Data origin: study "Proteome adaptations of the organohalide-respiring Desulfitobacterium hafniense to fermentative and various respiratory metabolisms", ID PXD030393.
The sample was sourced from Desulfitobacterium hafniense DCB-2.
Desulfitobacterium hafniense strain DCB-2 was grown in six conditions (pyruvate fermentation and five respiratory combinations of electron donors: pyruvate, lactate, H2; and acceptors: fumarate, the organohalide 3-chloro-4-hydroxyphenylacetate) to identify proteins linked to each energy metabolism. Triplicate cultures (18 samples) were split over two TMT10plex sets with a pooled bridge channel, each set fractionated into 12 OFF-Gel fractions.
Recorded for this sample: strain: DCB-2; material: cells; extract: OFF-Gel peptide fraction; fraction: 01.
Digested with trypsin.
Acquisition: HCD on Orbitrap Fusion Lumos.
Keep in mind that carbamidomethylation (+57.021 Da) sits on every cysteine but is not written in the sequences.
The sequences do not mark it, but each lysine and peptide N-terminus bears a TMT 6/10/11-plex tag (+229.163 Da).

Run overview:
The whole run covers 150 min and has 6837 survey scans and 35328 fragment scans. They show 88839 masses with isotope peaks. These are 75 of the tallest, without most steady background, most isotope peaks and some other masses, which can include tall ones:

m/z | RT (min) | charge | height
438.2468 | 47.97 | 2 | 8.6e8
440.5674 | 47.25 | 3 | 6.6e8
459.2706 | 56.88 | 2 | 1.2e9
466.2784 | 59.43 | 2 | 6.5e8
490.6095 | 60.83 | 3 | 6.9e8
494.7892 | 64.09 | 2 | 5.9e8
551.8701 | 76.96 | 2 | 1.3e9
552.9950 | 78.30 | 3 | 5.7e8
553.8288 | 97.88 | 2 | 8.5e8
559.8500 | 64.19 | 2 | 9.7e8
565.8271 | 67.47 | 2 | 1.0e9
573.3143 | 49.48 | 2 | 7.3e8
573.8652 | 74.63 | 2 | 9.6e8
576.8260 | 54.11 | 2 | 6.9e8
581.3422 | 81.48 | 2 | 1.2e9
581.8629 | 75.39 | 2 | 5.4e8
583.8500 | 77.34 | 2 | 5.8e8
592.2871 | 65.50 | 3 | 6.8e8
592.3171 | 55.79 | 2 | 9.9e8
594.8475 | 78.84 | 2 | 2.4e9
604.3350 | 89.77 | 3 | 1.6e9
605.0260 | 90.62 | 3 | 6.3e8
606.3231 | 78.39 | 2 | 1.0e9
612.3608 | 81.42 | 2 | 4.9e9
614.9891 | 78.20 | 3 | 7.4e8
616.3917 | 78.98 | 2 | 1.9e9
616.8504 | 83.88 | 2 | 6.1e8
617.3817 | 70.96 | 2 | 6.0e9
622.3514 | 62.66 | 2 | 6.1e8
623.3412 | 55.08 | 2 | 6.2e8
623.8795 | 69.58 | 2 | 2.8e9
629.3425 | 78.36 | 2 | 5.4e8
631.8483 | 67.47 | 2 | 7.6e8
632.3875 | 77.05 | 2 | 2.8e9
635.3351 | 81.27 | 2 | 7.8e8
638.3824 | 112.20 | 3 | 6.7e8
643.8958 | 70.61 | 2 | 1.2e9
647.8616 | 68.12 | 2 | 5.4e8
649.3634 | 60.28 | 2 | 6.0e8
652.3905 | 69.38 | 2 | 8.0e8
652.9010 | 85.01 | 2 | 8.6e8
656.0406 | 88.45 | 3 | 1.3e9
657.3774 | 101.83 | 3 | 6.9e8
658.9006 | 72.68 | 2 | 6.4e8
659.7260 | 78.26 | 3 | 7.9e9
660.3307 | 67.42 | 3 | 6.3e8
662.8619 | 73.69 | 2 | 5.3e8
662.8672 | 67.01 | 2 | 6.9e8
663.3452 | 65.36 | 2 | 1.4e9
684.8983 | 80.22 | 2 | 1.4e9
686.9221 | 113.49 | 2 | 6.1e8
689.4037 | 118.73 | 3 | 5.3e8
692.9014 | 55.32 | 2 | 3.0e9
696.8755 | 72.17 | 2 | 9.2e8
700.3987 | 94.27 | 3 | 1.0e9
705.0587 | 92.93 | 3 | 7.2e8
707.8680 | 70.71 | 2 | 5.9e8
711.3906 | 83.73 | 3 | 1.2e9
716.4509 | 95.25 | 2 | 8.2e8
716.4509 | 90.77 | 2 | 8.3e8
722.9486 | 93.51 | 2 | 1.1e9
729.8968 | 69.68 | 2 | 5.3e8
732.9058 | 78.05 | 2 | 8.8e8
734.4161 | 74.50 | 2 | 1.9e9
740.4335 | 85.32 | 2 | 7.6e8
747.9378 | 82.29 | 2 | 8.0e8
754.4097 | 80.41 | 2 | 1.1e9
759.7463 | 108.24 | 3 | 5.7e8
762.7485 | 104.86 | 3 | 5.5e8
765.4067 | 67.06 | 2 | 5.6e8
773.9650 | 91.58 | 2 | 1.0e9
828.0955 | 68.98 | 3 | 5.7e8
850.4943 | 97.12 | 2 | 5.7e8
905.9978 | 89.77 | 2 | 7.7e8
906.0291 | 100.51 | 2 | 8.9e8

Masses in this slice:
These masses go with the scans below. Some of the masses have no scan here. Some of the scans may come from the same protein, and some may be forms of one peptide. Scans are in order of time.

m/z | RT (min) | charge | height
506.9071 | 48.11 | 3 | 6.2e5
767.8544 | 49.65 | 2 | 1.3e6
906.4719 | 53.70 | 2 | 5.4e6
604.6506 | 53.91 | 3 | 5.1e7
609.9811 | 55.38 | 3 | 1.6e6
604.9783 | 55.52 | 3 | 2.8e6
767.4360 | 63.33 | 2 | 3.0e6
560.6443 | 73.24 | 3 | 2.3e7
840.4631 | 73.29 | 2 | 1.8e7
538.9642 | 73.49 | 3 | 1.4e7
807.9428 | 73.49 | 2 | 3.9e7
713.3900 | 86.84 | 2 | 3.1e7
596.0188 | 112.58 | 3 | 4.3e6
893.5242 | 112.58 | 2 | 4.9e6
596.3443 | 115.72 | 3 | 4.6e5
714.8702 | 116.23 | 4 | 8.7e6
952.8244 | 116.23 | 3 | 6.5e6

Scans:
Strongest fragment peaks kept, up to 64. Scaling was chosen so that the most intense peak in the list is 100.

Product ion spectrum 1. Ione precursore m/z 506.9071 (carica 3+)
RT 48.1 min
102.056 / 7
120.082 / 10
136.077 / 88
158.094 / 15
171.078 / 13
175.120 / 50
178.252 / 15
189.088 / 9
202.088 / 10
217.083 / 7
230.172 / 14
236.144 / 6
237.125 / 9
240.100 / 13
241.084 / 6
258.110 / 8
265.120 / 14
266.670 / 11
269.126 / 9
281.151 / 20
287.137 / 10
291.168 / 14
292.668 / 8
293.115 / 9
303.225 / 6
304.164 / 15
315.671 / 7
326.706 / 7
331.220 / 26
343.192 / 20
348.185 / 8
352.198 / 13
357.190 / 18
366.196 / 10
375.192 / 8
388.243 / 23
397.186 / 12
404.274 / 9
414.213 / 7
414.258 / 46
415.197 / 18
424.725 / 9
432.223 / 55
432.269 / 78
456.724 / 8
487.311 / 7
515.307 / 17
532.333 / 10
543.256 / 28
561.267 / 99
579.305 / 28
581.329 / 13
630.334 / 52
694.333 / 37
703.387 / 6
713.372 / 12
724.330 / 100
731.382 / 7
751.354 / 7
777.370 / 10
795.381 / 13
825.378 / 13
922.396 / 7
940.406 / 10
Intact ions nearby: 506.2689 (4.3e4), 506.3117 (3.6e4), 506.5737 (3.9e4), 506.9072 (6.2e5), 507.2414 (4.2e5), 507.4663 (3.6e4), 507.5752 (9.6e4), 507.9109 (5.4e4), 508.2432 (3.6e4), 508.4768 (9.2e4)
Annotated peaks: 175.120 (y1 +R), 304.164 (y2 +E), 432.223 (y3 +Q), 561.267 (y4 +E), 724.330 (y5 +Y), 825.378 (y6 +T), 940.406 (y7 +D), 331.220 (b1 +T), 432.269 (b2 +T), 579.305 (b3 +M(+15.99)), 694.333 (b4 +D), 795.381 (b5 +T), 158.094 (y1-NH3), 287.137 (y2-NH3), 414.213 (y3-H2O), 415.197 (y3-NH3), 543.256 (y4-H2O), 922.396 (y7-H2O), 414.258 (b2-H2O), 515.307 (b3-CH4SO), 630.334 (b4-CH4SO), 731.382 (b5-CH4SO), 777.370 (b5-H2O), 303.225 (a1), 404.274 (a2), 189.088 (internal DT-CO), 217.083 (internal DT), 237.125 (internal TY-CO), 240.100 (internal EQ-H2O), 258.110 (internal EQ), 265.120 (internal TY), 293.115 (internal YE), 102.056 (immonium E), 136.077 (immonium Y), 230.172 (intact tag)
ID: TTM(+15.99)DTYEQER
How sure: 99%
Also possible: nothing close
Protein: Methyl-accepting chemotaxis sensory transducer (Dhaf_1373, B8G2B1)

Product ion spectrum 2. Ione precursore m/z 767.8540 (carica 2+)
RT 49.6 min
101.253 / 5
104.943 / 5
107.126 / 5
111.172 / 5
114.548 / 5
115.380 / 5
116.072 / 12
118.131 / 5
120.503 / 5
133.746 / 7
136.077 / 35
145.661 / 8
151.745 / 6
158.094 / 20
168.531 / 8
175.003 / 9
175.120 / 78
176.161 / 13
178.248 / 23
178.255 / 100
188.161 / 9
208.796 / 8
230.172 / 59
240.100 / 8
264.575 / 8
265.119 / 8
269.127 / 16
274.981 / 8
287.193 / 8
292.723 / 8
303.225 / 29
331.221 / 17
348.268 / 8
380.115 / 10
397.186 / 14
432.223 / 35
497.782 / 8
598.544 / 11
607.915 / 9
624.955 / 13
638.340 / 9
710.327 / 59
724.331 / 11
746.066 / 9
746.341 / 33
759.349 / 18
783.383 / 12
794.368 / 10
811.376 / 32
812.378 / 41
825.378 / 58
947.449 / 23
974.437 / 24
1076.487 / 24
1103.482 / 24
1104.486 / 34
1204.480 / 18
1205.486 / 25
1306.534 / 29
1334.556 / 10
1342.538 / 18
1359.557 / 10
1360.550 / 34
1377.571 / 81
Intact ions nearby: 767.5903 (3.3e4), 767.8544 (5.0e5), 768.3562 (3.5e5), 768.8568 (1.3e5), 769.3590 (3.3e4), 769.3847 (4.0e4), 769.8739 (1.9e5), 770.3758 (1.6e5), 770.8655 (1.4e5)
Relative to scan 1, the neutral mass is about 15.99 Da heavier. Recurring here: scan 1's b1, y1, y3, y5 and y6. Moved by the same mass: scan 1's b4 to 710.327, b5 to 811.376.
Annotated peaks: 175.120 (y1 +R), 432.223 (y3 +QE), 724.331 (y5 +YE), 825.378 (y6 +T), 1204.480 (y9 +TM(+31.99)D), 331.221 (b1 +T), 710.327 (b4 +TM(+31.99)D), 811.376 (b5 +T), 974.437 (b6 +Y), 1103.482 (b7 +E), 158.094 (y1-NH3), 303.225 (a1), 783.383 (a5), 380.115 (internal TM(+31.99)D), 136.077 (immonium Y), 230.172 (intact tag), 1205.486 (y9 iso1)
ID: TTM(+31.99)DTYEQER
How sure: 80%
Also possible: nothing close
Protein: Methyl-accepting chemotaxis sensory transducer (Dhaf_1373, B8G2B1), if the peptide is right

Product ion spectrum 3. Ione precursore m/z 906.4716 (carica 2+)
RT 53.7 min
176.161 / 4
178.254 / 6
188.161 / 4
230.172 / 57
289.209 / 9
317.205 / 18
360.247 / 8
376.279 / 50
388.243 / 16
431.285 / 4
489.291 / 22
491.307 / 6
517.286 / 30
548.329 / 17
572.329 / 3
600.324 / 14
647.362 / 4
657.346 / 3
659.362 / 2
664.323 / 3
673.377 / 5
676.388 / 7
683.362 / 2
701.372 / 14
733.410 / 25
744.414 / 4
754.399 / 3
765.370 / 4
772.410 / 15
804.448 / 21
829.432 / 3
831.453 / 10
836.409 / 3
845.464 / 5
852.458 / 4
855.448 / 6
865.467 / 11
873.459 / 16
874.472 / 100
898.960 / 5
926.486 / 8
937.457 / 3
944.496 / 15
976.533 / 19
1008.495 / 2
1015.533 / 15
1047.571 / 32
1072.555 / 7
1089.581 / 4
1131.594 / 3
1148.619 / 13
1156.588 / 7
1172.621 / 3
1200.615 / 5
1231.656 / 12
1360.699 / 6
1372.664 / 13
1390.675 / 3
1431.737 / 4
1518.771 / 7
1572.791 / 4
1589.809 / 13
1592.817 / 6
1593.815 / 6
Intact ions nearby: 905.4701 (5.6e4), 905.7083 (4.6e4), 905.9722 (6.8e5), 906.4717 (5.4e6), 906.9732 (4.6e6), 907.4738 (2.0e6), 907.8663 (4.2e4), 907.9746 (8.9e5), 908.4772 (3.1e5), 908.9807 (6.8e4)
Annotated peaks: 376.279 (y1 +K), 491.307 (y2 +D), 548.329 (y3 +G), 676.388 (y4 +Q), 733.410 (y5 +G), 804.448 (y6 +A), 976.533 (y8 +TA), 1047.571 (y9 +A), 1148.619 (y10 +T), 317.205 (b1 +S), 388.243 (b2 +A), 517.286 (b3 +E), 664.323 (b4 +M(+15.99)), 765.370 (b5 +T), 836.409 (b6 +A), 937.457 (b7 +T), 1008.495 (b8 +A), 659.362 (y4-NH3), 1131.594 (y10-NH3), 1231.656 (y11-CH4SO), 1360.699 (y12-CH4SO), 1431.737 (y13-CH4SO), 600.324 (b4-CH4SO), 701.372 (b5-CH4SO), 772.410 (b6-CH4SO), 873.459 (b7-CH4SO), 944.496 (b8-CH4SO), 1015.533 (b9-CH4SO), 1072.555 (b10-CH4SO), 1200.615 (b11-CH4SO), 1372.664 (b13-CH4SO), 289.209 (a1), 360.247 (a2), 489.291 (a3), 874.472 (parent-CH4SO++), 230.172 (intact tag)
ID: SAEM(+15.99)TATAAGQGDK
How sure: 99%
Also possible: nothing close
Protein: Methyl-accepting chemotaxis sensory transducer (Dhaf_1373, B8G2B1)

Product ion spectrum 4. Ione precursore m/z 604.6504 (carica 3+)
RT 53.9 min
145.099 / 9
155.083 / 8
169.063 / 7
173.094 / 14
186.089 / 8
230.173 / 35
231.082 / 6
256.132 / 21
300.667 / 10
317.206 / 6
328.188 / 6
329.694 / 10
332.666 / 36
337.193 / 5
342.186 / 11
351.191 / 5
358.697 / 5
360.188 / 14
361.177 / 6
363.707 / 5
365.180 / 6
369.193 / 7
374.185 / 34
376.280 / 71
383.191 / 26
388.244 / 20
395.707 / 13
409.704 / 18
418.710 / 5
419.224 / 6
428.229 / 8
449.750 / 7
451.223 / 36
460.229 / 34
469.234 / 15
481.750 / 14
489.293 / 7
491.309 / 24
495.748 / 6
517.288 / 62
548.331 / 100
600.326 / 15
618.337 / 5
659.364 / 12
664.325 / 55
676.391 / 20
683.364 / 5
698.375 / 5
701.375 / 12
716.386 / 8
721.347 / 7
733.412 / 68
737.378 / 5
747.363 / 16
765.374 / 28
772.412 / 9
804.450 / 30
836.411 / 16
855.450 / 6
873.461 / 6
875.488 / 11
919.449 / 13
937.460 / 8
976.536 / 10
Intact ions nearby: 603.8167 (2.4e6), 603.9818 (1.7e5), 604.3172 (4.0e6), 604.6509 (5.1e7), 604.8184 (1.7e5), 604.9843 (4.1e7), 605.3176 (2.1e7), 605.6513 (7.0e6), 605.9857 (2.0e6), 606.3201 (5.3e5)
The same neutral mass as scan 3, in a different charge state and at about the same time. Shared peaks include that scan's b7, y1, y2, y3, y4, y5, y6 and y8.
Annotated peaks: 376.280 (y1 +K), 491.309 (y2 +D), 548.331 (y3 +G), 676.391 (y4 +Q), 733.412 (y5 +G), 804.450 (y6 +A), 875.488 (y7 +A), 976.536 (y8 +T), 317.206 (b1 +S), 388.244 (b2 +A), 517.288 (b3 +E), 664.325 (b4 +M(+15.99)), 765.374 (b5 +T), 836.411 (b6 +A), 937.460 (b7 +T), 659.364 (y4-NH3), 329.694 (y4-H2O++), 716.386 (y5-NH3), 358.697 (y5-NH3++), 600.326 (b4-CH4SO), 701.375 (b5-CH4SO), 747.363 (b5-H2O), 772.412 (b6-CH4SO), 873.461 (b7-CH4SO), 919.449 (b7-H2O), 489.293 (a3), 737.378 (a5), 145.099 (internal TA-CO), 155.083 (internal TA-H2O), 173.094 (internal TA), 186.089 (internal GQ), 230.173 (intact tag)
ID: SAEM(+15.99)TATAAGQGDK
How sure: 99%
Also possible: nothing close
Protein: Methyl-accepting chemotaxis sensory transducer (Dhaf_1373, B8G2B1)

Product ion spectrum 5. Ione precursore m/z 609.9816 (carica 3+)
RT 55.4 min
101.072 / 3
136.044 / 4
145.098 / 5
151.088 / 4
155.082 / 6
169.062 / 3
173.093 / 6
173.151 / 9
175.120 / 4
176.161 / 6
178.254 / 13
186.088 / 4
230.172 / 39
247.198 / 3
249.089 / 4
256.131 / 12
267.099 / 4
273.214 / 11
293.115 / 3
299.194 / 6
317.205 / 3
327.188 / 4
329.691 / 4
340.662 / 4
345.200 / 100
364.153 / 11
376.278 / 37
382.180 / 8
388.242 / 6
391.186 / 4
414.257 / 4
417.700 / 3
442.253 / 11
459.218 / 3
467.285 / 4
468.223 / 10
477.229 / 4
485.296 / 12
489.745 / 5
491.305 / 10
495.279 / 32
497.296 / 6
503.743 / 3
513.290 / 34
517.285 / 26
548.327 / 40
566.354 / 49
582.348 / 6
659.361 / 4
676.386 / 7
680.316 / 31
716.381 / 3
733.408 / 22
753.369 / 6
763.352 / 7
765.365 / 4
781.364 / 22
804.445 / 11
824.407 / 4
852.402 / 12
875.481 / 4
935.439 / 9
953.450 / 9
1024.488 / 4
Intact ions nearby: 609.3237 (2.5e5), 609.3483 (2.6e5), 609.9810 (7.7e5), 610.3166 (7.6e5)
Relative to scan 4, this peptide measures about 15.99 Da heavier. The peaks in common include scan 4's b3, y1, y2, y3, y4, y5, y6 and y7. Shifted by that mass: that scan's b4 to 680.316, b5 to 781.364, b6 to 852.402, b7 to 953.450.
Annotated peaks: 376.278 (y1 +K), 491.305 (y2 +D), 548.327 (y3 +G), 676.386 (y4 +Q), 733.408 (y5 +G), 804.445 (y6 +A), 875.481 (y7 +A), 317.205 (b1 +S), 388.242 (b2 +A), 517.285 (b3 +E), 680.316 (b4 +M(+31.99)), 781.364 (b5 +T), 852.402 (b6 +A), 953.450 (b7 +T), 1024.488 (b8 +A), 659.361 (y4-NH3), 329.691 (y4-H2O++), 716.381 (y5-NH3), 763.352 (b5-H2O), 935.439 (b7-H2O), 753.369 (a5), 824.407 (a6), 101.072 (immonium Q), 230.172 (intact tag)
ID: SAEM(+31.99)TATAAGQGDK
How sure: 90%
Also possible: nothing close
Protein: Methyl-accepting chemotaxis sensory transducer (Dhaf_1373, B8G2B1)

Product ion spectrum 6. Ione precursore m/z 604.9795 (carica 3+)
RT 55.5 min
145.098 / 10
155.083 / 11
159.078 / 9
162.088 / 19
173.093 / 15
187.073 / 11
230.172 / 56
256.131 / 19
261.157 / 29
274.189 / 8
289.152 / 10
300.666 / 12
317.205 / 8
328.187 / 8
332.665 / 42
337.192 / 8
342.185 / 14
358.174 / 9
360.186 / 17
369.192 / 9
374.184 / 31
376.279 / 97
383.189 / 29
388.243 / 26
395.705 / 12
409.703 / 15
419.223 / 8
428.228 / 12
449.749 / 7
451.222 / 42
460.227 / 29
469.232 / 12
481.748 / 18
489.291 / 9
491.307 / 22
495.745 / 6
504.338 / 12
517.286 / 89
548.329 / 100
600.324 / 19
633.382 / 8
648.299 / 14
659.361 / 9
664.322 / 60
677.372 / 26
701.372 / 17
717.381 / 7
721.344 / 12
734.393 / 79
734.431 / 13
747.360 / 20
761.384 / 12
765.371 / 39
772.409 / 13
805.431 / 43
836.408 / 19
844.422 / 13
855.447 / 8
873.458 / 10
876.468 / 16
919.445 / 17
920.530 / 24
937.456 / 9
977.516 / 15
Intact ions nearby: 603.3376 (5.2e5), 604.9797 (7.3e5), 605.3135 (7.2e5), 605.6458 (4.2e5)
Compared with scan 4, this peptide measures about 0.99 Da heavier. Recurring here: scan 4's b3, b4, b5, b6, b7, y1, y2 and y3. Moved by the same mass: that scan's y4 to 677.372, y5 to 734.393, y6 to 805.431, y7 to 876.468, y8 to 977.516.
Annotated peaks: 376.279 (y1 +K), 491.307 (y2 +D), 548.329 (y3 +G), 677.372 (y4 +Q(+0.98)), 734.393 (y5 +G), 805.431 (y6 +A), 876.468 (y7 +A), 977.516 (y8 +T), 317.205 (b1 +S), 388.243 (b2 +A), 517.286 (b3 +E), 664.322 (b4 +M(+15.99)), 765.371 (b5 +T), 836.408 (b6 +A), 937.456 (b7 +T), 659.361 (y4-H2O), 600.324 (b4-CH4SO), 701.372 (b5-CH4SO), 747.360 (b5-H2O), 772.409 (b6-CH4SO), 873.458 (b7-CH4SO), 919.445 (b7-H2O), 489.291 (a3), 145.098 (internal TA-CO), 155.083 (internal TA-H2O), 159.078 (internal GQ(+0.98)-CO), 173.093 (internal TA), 187.073 (internal GQ(+0.98)), 230.172 (intact tag)
ID: SAEM(+15.99)TATAAGQ(+0.98)GDK
How sure: 99%
Also possible: nothing close
Protein: Methyl-accepting chemotaxis sensory transducer (Dhaf_1373, B8G2B1)

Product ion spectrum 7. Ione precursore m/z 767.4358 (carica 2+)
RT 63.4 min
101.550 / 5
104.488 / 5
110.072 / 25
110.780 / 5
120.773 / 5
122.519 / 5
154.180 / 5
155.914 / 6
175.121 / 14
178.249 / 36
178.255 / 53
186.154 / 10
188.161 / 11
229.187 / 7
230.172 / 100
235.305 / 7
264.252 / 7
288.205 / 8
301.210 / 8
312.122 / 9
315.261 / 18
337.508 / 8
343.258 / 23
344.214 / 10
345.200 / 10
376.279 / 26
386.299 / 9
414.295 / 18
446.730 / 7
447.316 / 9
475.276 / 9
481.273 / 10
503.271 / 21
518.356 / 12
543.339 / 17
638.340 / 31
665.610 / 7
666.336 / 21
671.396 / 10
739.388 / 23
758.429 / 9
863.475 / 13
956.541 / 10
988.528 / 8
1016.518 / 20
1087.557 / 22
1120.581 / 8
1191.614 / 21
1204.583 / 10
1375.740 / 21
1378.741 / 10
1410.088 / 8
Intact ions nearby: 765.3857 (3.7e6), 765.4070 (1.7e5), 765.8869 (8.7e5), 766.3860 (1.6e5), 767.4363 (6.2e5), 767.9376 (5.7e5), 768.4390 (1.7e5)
Annotated peaks: 376.279 (y1 +K), 447.316 (y2 +A), 518.356 (y3 +A), 863.475 (y6 +SQ(+0.98)E), 1120.581 (y8 +EQ), 1191.614 (y9 +A), 343.258 (b1 +L), 414.295 (b2 +A), 543.339 (b3 +E), 671.396 (b4 +Q), 758.429 (b5 +S), 1016.518 (b7 +Q(+0.98)E), 1087.557 (b8 +A), 315.261 (a1), 386.299 (a2), 988.528 (a7), 230.172 (intact tag)
ID: LAEQSQ(+0.98)EAAK
How sure: 95%
Also possible: nothing close
Protein: Methyl-accepting chemotaxis sensory transducer (Dhaf_1373, B8G2B1)

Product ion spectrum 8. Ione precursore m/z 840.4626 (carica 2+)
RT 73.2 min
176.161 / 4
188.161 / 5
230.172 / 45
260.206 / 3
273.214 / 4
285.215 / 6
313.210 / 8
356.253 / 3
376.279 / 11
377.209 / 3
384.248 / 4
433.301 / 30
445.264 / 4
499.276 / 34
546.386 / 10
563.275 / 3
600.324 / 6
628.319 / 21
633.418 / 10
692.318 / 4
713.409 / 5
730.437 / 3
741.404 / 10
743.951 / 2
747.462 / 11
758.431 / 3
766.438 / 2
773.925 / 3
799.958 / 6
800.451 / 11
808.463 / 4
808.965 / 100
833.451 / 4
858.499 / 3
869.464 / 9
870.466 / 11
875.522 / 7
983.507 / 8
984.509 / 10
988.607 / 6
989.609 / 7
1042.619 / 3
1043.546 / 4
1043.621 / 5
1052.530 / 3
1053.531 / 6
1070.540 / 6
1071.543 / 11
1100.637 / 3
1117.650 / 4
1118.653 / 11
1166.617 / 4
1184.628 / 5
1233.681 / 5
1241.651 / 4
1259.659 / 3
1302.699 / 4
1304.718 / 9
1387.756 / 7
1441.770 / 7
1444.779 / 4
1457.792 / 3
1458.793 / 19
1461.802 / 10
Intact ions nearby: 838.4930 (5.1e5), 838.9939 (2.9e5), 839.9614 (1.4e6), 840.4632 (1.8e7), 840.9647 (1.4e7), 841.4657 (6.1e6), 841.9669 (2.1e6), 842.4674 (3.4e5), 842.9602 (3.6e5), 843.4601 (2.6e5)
Annotated peaks: 376.279 (y1 +K), 433.301 (y2 +G), 546.386 (y3 +I), 633.418 (y4 +S), 747.462 (y5 +N), 875.522 (y6 +Q), 988.607 (y7 +L), 1117.650 (y8 +E), 377.209 (b1 +M(+15.99)), 563.275 (b3 +AD), 692.318 (b4 +E), 730.437 (y5-NH3), 858.499 (y6-NH3), 384.248 (b2-CH4SO), 499.276 (b3-CH4SO), 628.319 (b4-CH4SO), 741.404 (b5-CH4SO), 869.464 (b6-CH4SO), 983.507 (b7-CH4SO), 1070.540 (b8-CH4SO), 808.463 (parent-CH4SO++), 230.172 (intact tag), 989.609 (y7 iso1)
ID: M(+15.99)ADELQNSIGK
How sure: 99%
Also possible: nothing close
Protein: Methyl-accepting chemotaxis sensory transducer (Dhaf_1373, B8G2B1)

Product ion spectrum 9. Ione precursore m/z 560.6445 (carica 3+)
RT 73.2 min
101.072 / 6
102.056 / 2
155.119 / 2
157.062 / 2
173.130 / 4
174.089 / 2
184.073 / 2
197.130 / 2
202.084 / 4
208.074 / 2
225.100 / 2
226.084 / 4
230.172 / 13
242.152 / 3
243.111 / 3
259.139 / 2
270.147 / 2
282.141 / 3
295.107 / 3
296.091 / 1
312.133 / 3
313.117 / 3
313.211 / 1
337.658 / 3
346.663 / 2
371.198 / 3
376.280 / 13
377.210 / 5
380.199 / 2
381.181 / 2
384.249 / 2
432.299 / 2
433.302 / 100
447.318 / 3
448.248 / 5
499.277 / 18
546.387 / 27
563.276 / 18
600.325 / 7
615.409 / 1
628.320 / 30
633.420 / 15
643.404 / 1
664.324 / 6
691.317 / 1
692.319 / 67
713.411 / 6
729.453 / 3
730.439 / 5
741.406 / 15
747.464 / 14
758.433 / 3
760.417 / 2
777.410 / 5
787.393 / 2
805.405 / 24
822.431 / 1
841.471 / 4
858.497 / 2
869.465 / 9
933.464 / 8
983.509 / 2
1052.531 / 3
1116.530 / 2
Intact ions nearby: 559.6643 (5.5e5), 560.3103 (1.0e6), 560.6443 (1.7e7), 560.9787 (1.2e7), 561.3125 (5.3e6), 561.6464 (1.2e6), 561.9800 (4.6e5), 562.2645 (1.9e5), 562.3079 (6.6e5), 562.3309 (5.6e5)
Same neutral mass as scan 8, at another charge and at about the same time. Recurring here: that scan's b1, b3, b4, y1, y2, y3, y4 and y5.
Annotated peaks: 376.280 (y1 +K), 433.302 (y2 +G), 546.387 (y3 +I), 633.420 (y4 +S), 747.464 (y5 +N), 377.210 (b1 +M(+15.99)), 448.248 (b2 +A), 563.276 (b3 +D), 692.319 (b4 +E), 805.405 (b5 +L), 933.464 (b6 +Q), 615.409 (y4-H2O), 729.453 (y5-H2O), 730.439 (y5-NH3), 858.497 (y6-NH3), 384.249 (b2-CH4SO), 499.277 (b3-CH4SO), 628.320 (b4-CH4SO), 741.406 (b5-CH4SO), 787.393 (b5-H2O), 869.465 (b6-CH4SO), 983.509 (b7-CH4SO), 1116.530 (b8-H2O), 664.324 (a4), 777.410 (a5), 174.089 (internal NS-CO), 184.073 (internal NS-H2O), 202.084 (internal NS), 242.152 (internal LQ), 243.111 (internal QN), 371.198 (internal ELQ), 101.072 (immonium Q), 102.056 (immonium E), 230.172 (intact tag)
ID: M(+15.99)ADELQNSIGK
How sure: 99%
Also possible: nothing close
Protein: Methyl-accepting chemotaxis sensory transducer (Dhaf_1373, B8G2B1)

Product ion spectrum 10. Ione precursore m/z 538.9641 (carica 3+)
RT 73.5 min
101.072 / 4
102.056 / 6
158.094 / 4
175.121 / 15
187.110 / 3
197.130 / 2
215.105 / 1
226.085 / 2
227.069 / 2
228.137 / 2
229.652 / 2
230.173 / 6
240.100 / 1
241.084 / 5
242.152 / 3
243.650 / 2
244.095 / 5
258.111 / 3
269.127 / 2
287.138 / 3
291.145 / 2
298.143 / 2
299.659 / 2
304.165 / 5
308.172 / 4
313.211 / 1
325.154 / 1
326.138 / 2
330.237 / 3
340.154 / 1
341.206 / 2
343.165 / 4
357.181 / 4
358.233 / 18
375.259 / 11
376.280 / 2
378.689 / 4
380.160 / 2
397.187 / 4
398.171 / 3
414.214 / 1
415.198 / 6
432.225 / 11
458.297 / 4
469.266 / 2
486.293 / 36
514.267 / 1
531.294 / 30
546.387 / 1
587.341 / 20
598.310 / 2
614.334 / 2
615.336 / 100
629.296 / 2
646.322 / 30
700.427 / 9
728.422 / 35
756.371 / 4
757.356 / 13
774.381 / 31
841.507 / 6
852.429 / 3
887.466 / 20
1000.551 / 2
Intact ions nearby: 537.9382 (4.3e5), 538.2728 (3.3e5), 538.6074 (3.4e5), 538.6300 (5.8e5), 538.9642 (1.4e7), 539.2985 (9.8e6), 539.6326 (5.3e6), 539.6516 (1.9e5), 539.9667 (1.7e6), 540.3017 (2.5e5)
Annotated peaks: 175.121 (y1 +R), 304.165 (y2 +E), 432.225 (y3 +Q), 531.294 (y4 +V), 646.322 (y5 +D), 774.381 (y6 +Q), 887.466 (y7 +L), 1000.551 (y8 +I), 358.233 (b1 +Q), 486.293 (b2 +Q), 615.336 (b3 +E), 728.422 (b4 +I), 841.507 (b5 +L), 158.094 (y1-NH3), 287.138 (y2-NH3), 414.214 (y3-H2O), 415.198 (y3-NH3), 514.267 (y4-NH3), 629.296 (y5-NH3), 756.371 (y6-H2O), 757.356 (y6-NH3), 378.689 (y6-H2O++), 469.266 (b2-NH3), 598.310 (b3-NH3), 330.237 (a1), 458.297 (a2), 587.341 (a3), 700.427 (a4), 187.110 (internal DV-CO), 215.105 (internal DV), 228.137 (internal VQ), 240.100 (internal QE-H2O), 242.152 (internal LQ), 244.095 (internal QD), 258.111 (internal QE), 343.165 (internal QDV), 357.181 (internal LQD), 101.072 (immonium Q), 102.056 (immonium E), 230.173 (intact tag)
ID: QQEILQDVQER
How sure: 99%
Also possible: nothing close
Protein: Methyl-accepting chemotaxis sensory transducer (Dhaf_1373, B8G2B1)

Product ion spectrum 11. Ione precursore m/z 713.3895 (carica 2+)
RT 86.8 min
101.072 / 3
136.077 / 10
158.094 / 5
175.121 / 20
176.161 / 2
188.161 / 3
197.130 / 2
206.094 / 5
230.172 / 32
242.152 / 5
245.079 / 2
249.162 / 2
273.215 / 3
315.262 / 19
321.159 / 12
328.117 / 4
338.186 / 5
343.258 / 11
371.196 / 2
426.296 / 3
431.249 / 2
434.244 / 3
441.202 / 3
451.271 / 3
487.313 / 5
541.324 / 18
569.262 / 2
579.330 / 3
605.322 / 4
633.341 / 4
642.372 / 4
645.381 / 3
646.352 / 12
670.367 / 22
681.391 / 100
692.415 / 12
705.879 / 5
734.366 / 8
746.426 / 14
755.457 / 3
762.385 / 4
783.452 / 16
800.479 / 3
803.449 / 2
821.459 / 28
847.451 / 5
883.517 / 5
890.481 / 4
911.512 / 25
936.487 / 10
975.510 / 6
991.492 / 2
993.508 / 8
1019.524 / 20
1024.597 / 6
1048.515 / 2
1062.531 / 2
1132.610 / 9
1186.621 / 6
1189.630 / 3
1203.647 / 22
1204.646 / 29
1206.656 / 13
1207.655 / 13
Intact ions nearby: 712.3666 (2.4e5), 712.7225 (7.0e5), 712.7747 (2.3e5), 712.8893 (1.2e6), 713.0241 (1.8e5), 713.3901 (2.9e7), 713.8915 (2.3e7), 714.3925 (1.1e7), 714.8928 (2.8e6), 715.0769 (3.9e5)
Annotated peaks: 175.121 (y1 +R), 338.186 (y2 +Y), 451.271 (y3 +I), 579.330 (y4 +Q), 692.415 (y5 +L), 821.459 (y6 +E), 936.487 (y7 +D), 343.258 (b1 +L), 605.322 (b3 +M(+15.99)D), 734.366 (b4 +E), 847.451 (b5 +L), 975.510 (b6 +Q), 158.094 (y1-NH3), 321.159 (y2-NH3), 434.244 (y3-NH3), 803.449 (y6-H2O), 1019.524 (y8-CH4SO), 426.296 (b2-CH4SO), 541.324 (b3-CH4SO), 670.367 (b4-CH4SO), 783.452 (b5-CH4SO), 911.512 (b6-CH4SO), 1024.597 (b7-CH4SO), 315.262 (a1), 681.391 (parent-CH4SO++), 371.196 (internal ELQ), 101.072 (immonium Q), 136.077 (immonium Y), 230.172 (intact tag)
ID: LM(+15.99)DELQIYR
How sure: 99%
Also possible: nothing close
Protein: Methyl-accepting chemotaxis sensory transducer (Dhaf_1373, B8G2B1)

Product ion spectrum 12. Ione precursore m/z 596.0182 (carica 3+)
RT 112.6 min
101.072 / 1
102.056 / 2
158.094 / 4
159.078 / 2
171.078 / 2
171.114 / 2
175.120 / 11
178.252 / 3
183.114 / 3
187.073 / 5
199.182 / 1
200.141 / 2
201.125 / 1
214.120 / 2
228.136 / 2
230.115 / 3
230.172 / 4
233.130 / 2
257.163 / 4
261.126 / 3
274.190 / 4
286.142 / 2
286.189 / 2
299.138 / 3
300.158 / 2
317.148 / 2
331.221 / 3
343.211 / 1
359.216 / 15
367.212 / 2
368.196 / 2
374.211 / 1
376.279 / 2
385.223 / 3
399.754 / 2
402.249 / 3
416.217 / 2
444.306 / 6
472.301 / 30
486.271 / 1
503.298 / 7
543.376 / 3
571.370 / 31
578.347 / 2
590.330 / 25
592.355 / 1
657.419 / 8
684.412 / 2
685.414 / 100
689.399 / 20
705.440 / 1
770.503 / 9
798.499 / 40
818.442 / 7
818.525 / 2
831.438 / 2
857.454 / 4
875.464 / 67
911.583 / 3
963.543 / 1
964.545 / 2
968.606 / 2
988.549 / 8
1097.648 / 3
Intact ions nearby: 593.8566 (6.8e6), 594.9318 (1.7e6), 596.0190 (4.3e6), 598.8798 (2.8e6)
Annotated peaks: 175.120 (y1 +R), 274.190 (y2 +V), 402.249 (y3 +Q), 503.298 (y4 +T), 590.330 (y5 +S), 689.399 (y6 +V), 818.442 (y7 +E), 875.464 (y8 +G), 988.549 (y9 +I), 359.216 (b1 +E), 472.301 (b2 +I), 571.370 (b3 +V), 685.414 (b4 +N), 798.499 (b5 +L), 911.583 (b6 +I), 968.606 (b7 +G), 1097.648 (b8 +E), 158.094 (y1-NH3), 257.163 (y2-NH3), 385.223 (y3-NH3), 486.271 (y4-NH3), 857.454 (y8-H2O), 331.221 (a1), 444.306 (a2), 543.376 (a3), 657.419 (a4), 770.503 (a5), 159.078 (internal GE-CO), 171.114 (internal IG), 187.073 (internal GE), 200.141 (internal NL-CO), 214.120 (internal VN), 228.136 (internal NL), 230.115 (internal TQ), 286.142 (internal GEV), 299.138 (internal STQ-H2O), 300.158 (internal IGE), 317.148 (internal STQ), 416.217 (internal VSTQ), 101.072 (immonium Q), 102.056 (immonium E), 230.172 (intact tag)
ID: EIVNLIGEVSTQVR
How sure: 99%
Also possible: nothing close
Protein: Methyl-accepting chemotaxis sensory transducer (Dhaf_1373, B8G2B1)

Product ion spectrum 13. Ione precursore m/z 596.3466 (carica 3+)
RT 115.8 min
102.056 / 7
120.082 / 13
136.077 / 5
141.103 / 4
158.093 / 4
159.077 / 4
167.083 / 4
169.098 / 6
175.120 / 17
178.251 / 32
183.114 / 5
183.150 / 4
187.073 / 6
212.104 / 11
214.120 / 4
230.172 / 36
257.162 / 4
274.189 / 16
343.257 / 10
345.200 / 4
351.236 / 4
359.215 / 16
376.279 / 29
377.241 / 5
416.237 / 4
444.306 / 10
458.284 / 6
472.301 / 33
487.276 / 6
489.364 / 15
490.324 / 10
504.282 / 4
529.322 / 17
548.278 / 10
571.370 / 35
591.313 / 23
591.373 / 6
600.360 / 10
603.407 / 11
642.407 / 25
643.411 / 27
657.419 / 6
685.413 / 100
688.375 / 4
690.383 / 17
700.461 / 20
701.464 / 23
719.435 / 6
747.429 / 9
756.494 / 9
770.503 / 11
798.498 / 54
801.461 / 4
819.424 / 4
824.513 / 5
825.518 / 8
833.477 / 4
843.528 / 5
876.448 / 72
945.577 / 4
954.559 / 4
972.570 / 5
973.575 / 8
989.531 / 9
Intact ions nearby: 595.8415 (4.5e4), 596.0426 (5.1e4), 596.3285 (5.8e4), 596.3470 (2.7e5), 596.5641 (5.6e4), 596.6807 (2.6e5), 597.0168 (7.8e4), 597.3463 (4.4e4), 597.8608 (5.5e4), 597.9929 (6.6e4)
Against scan 12, this peptide measures about 0.99 Da heavier. The peaks in common include that scan's b1, b2, b3, b4, b5, y1 and y2. Moved by the same mass: that scan's y4 to 504.282, y5 to 591.313, y6 to 690.383, y7 to 819.424, y8 to 876.448.
Annotated peaks: 175.120 (y1 +R), 274.189 (y2 +V), 504.282 (y4 +TQ(+0.98)), 591.313 (y5 +S), 690.383 (y6 +V), 819.424 (y7 +E), 876.448 (y8 +G), 989.531 (y9 +I), 359.215 (b1 +E), 472.301 (b2 +I), 571.370 (b3 +V), 685.413 (b4 +N), 798.498 (b5 +L), 158.093 (y1-NH3), 257.162 (y2-NH3), 444.306 (a2), 657.419 (a4), 770.503 (a5), 159.077 (internal GE-CO), 187.073 (internal GE), 214.120 (internal VN), 102.056 (immonium E), 230.172 (intact tag)
ID: EIVNLIGEVSTQ(+0.98)VR
How sure: 98%
Also possible: nothing close
Protein: Methyl-accepting chemotaxis sensory transducer (Dhaf_1373, B8G2B1)

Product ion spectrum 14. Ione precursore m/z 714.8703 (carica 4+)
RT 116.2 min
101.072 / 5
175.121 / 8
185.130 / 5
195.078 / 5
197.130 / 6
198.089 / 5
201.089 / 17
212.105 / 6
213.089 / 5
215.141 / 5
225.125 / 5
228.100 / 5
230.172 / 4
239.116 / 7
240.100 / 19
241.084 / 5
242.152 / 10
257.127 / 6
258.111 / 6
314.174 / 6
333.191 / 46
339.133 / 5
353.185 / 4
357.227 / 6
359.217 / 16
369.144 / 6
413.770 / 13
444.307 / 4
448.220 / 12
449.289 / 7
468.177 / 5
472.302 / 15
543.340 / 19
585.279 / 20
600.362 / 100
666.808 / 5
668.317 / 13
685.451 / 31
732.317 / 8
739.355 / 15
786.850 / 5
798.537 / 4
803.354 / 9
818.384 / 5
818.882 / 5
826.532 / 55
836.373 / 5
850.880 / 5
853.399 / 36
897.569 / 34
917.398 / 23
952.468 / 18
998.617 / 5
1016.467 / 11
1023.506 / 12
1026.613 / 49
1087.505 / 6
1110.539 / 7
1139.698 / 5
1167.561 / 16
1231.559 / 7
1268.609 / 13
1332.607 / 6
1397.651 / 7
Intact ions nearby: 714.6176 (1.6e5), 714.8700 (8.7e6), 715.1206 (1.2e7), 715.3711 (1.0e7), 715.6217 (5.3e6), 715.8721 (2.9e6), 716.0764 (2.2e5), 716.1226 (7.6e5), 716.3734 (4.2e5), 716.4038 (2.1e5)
Annotated peaks: 175.121 (y1 +R), 333.191 (y3 +GT), 448.220 (y4 +D), 585.279 (y5 +H), 732.317 (y6 +M(+15.99)), 803.354 (y7 +A), 917.398 (y8 +N), 1016.467 (y9 +V), 1087.505 (y10 +A), 1231.559 (y12 +GS), 1332.607 (y13 +T), 666.808 (y13++), 359.217 (b1 +E), 472.302 (b2 +I), 543.340 (b3 +A), 600.362 (b4 +G), 826.532 (b6 +LI), 897.569 (b7 +A), 1026.613 (b8 +E), 1139.698 (b9 +I), 668.317 (y6-CH4SO), 739.355 (y7-CH4SO), 853.399 (y8-CH4SO), 952.468 (y9-CH4SO), 1023.506 (y10-CH4SO), 1110.539 (y11-CH4SO), 1167.561 (y12-CH4SO), 1268.609 (y13-CH4SO), 1397.651 (y14-CH4SO), 786.850 (y15-NH3++), 850.880 (y16-NH3++), 444.307 (a2), 798.537 (a6), 998.617 (a8), 185.130 (internal IA), 201.089 (internal AE), 240.100 (internal QE-H2O), 242.152 (internal IQ), 257.127 (internal QQ), 258.111 (internal QE), 314.174 (internal IAE), 101.072 (immonium Q), 230.172 (intact tag)
ID: EIAGLIAEIQQETGSAVNAM(+15.99)HDGTR
How sure: 99%
Also possible: nothing close
Protein: Methyl-accepting chemotaxis sensory transducer (Dhaf_1373, B8G2B1)

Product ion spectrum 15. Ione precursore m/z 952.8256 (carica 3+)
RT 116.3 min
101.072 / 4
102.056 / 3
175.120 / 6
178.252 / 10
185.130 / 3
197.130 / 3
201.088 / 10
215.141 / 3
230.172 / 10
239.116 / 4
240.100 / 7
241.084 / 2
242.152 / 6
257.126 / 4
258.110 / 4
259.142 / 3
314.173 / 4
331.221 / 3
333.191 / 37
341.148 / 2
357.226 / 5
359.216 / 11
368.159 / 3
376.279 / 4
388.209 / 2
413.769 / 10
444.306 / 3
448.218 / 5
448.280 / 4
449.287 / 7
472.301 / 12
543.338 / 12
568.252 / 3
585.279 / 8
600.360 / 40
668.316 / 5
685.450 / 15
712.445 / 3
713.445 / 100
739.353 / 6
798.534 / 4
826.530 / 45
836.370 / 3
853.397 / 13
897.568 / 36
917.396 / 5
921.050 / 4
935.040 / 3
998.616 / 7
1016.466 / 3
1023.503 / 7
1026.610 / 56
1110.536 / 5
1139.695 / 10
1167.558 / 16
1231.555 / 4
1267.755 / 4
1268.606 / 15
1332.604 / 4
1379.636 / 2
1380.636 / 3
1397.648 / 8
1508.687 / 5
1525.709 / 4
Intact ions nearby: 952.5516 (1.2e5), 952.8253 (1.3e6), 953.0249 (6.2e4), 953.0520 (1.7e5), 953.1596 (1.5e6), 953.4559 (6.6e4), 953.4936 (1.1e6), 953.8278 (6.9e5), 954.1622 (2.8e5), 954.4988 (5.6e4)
The same neutral mass as scan 14, in a different charge state and at about the same time. Shared peaks include scan 14's y1, y3, y4, y5, y8, y9, y12 and y13.
Annotated peaks: 175.120 (y1 +R), 333.191 (y3 +GT), 448.218 (y4 +D), 585.279 (y5 +H), 917.396 (y8 +NAM(+15.99)), 1016.466 (y9 +V), 1231.555 (y12 +GSA), 1332.604 (y13 +T), 359.216 (b1 +E), 472.301 (b2 +I), 543.338 (b3 +A), 600.360 (b4 +G), 713.445 (b5 +L), 826.530 (b6 +I), 897.568 (b7 +A), 1026.610 (b8 +E), 1139.695 (b9 +I), 1267.755 (b10 +Q), 259.142 (y2-NH3), 568.252 (y5-NH3), 668.316 (y6-CH4SO), 739.353 (y7-CH4SO), 853.397 (y8-CH4SO), 1023.503 (y10-CH4SO), 1110.536 (y11-CH4SO), 1167.558 (y12-CH4SO), 1268.606 (y13-CH4SO), 1397.648 (y14-CH4SO), 1525.709 (y15-CH4SO), 331.221 (a1), 444.306 (a2), 685.450 (a5), 798.534 (a6), 998.616 (a8), 185.130 (internal IA), 201.088 (internal AE), 240.100 (internal QE-H2O), 242.152 (internal IQ), 257.126 (internal QQ), 258.110 (internal QE), 314.173 (internal IAE), 101.072 (immonium Q), 102.056 (immonium E), 230.172 (intact tag)
ID: EIAGLIAEIQQETGSAVNAM(+15.99)HDGTR
How sure: 99%
Also possible: nothing close
Protein: Methyl-accepting chemotaxis sensory transducer (Dhaf_1373, B8G2B1)

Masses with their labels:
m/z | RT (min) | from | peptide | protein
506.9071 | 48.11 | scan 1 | TTM(+15.99)DTYEQER | Methyl-accepting chemotaxis sensory transducer (B8G2B1)
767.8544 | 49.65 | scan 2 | TTM(+31.99)DTYEQER (uncertain) | Methyl-accepting chemotaxis sensory transducer (B8G2B1), if the peptide is right
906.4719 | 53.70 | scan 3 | SAEM(+15.99)TATAAGQGDK | Methyl-accepting chemotaxis sensory transducer (B8G2B1)
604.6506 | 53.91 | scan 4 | SAEM(+15.99)TATAAGQGDK | Methyl-accepting chemotaxis sensory transducer (B8G2B1)
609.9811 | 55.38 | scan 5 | SAEM(+31.99)TATAAGQGDK | Methyl-accepting chemotaxis sensory transducer (B8G2B1)
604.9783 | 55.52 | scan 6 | SAEM(+15.99)TATAAGQ(+0.98)GDK | Methyl-accepting chemotaxis sensory transducer (B8G2B1)
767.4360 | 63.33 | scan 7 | LAEQSQ(+0.98)EAAK | Methyl-accepting chemotaxis sensory transducer (B8G2B1)
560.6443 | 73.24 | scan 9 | M(+15.99)ADELQNSIGK | Methyl-accepting chemotaxis sensory transducer (B8G2B1)
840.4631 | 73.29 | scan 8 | M(+15.99)ADELQNSIGK | Methyl-accepting chemotaxis sensory transducer (B8G2B1)
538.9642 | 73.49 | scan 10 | QQEILQDVQER | Methyl-accepting chemotaxis sensory transducer (B8G2B1)
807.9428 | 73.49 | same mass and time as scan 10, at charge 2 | QQEILQDVQER | Methyl-accepting chemotaxis sensory transducer (B8G2B1)
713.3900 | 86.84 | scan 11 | LM(+15.99)DELQIYR | Methyl-accepting chemotaxis sensory transducer (B8G2B1)
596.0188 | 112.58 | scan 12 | EIVNLIGEVSTQVR | Methyl-accepting chemotaxis sensory transducer (B8G2B1)
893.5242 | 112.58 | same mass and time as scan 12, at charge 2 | EIVNLIGEVSTQVR | Methyl-accepting chemotaxis sensory transducer (B8G2B1)
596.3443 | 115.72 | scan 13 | EIVNLIGEVSTQ(+0.98)VR | Methyl-accepting chemotaxis sensory transducer (B8G2B1)
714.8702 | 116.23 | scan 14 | EIAGLIAEIQQETGSAVNAM(+15.99)HDGTR | Methyl-accepting chemotaxis sensory transducer (B8G2B1)
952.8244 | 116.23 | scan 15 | EIAGLIAEIQQETGSAVNAM(+15.99)HDGTR | Methyl-accepting chemotaxis sensory transducer (B8G2B1)

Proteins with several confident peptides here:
- Scans 1, 3, 4, 5, 6, 7, 8, 9, 10, 11, 12, 13, 14 and 15: 8 peptides of Methyl-accepting chemotaxis sensory transducer (Dhaf_1373, B8G2B1). These scans cover residues 82-92, 106-115, 119-127, 341-354, 432-466, 484-497 and 558-568 of its 571 residues. Scan 2 may belong here too.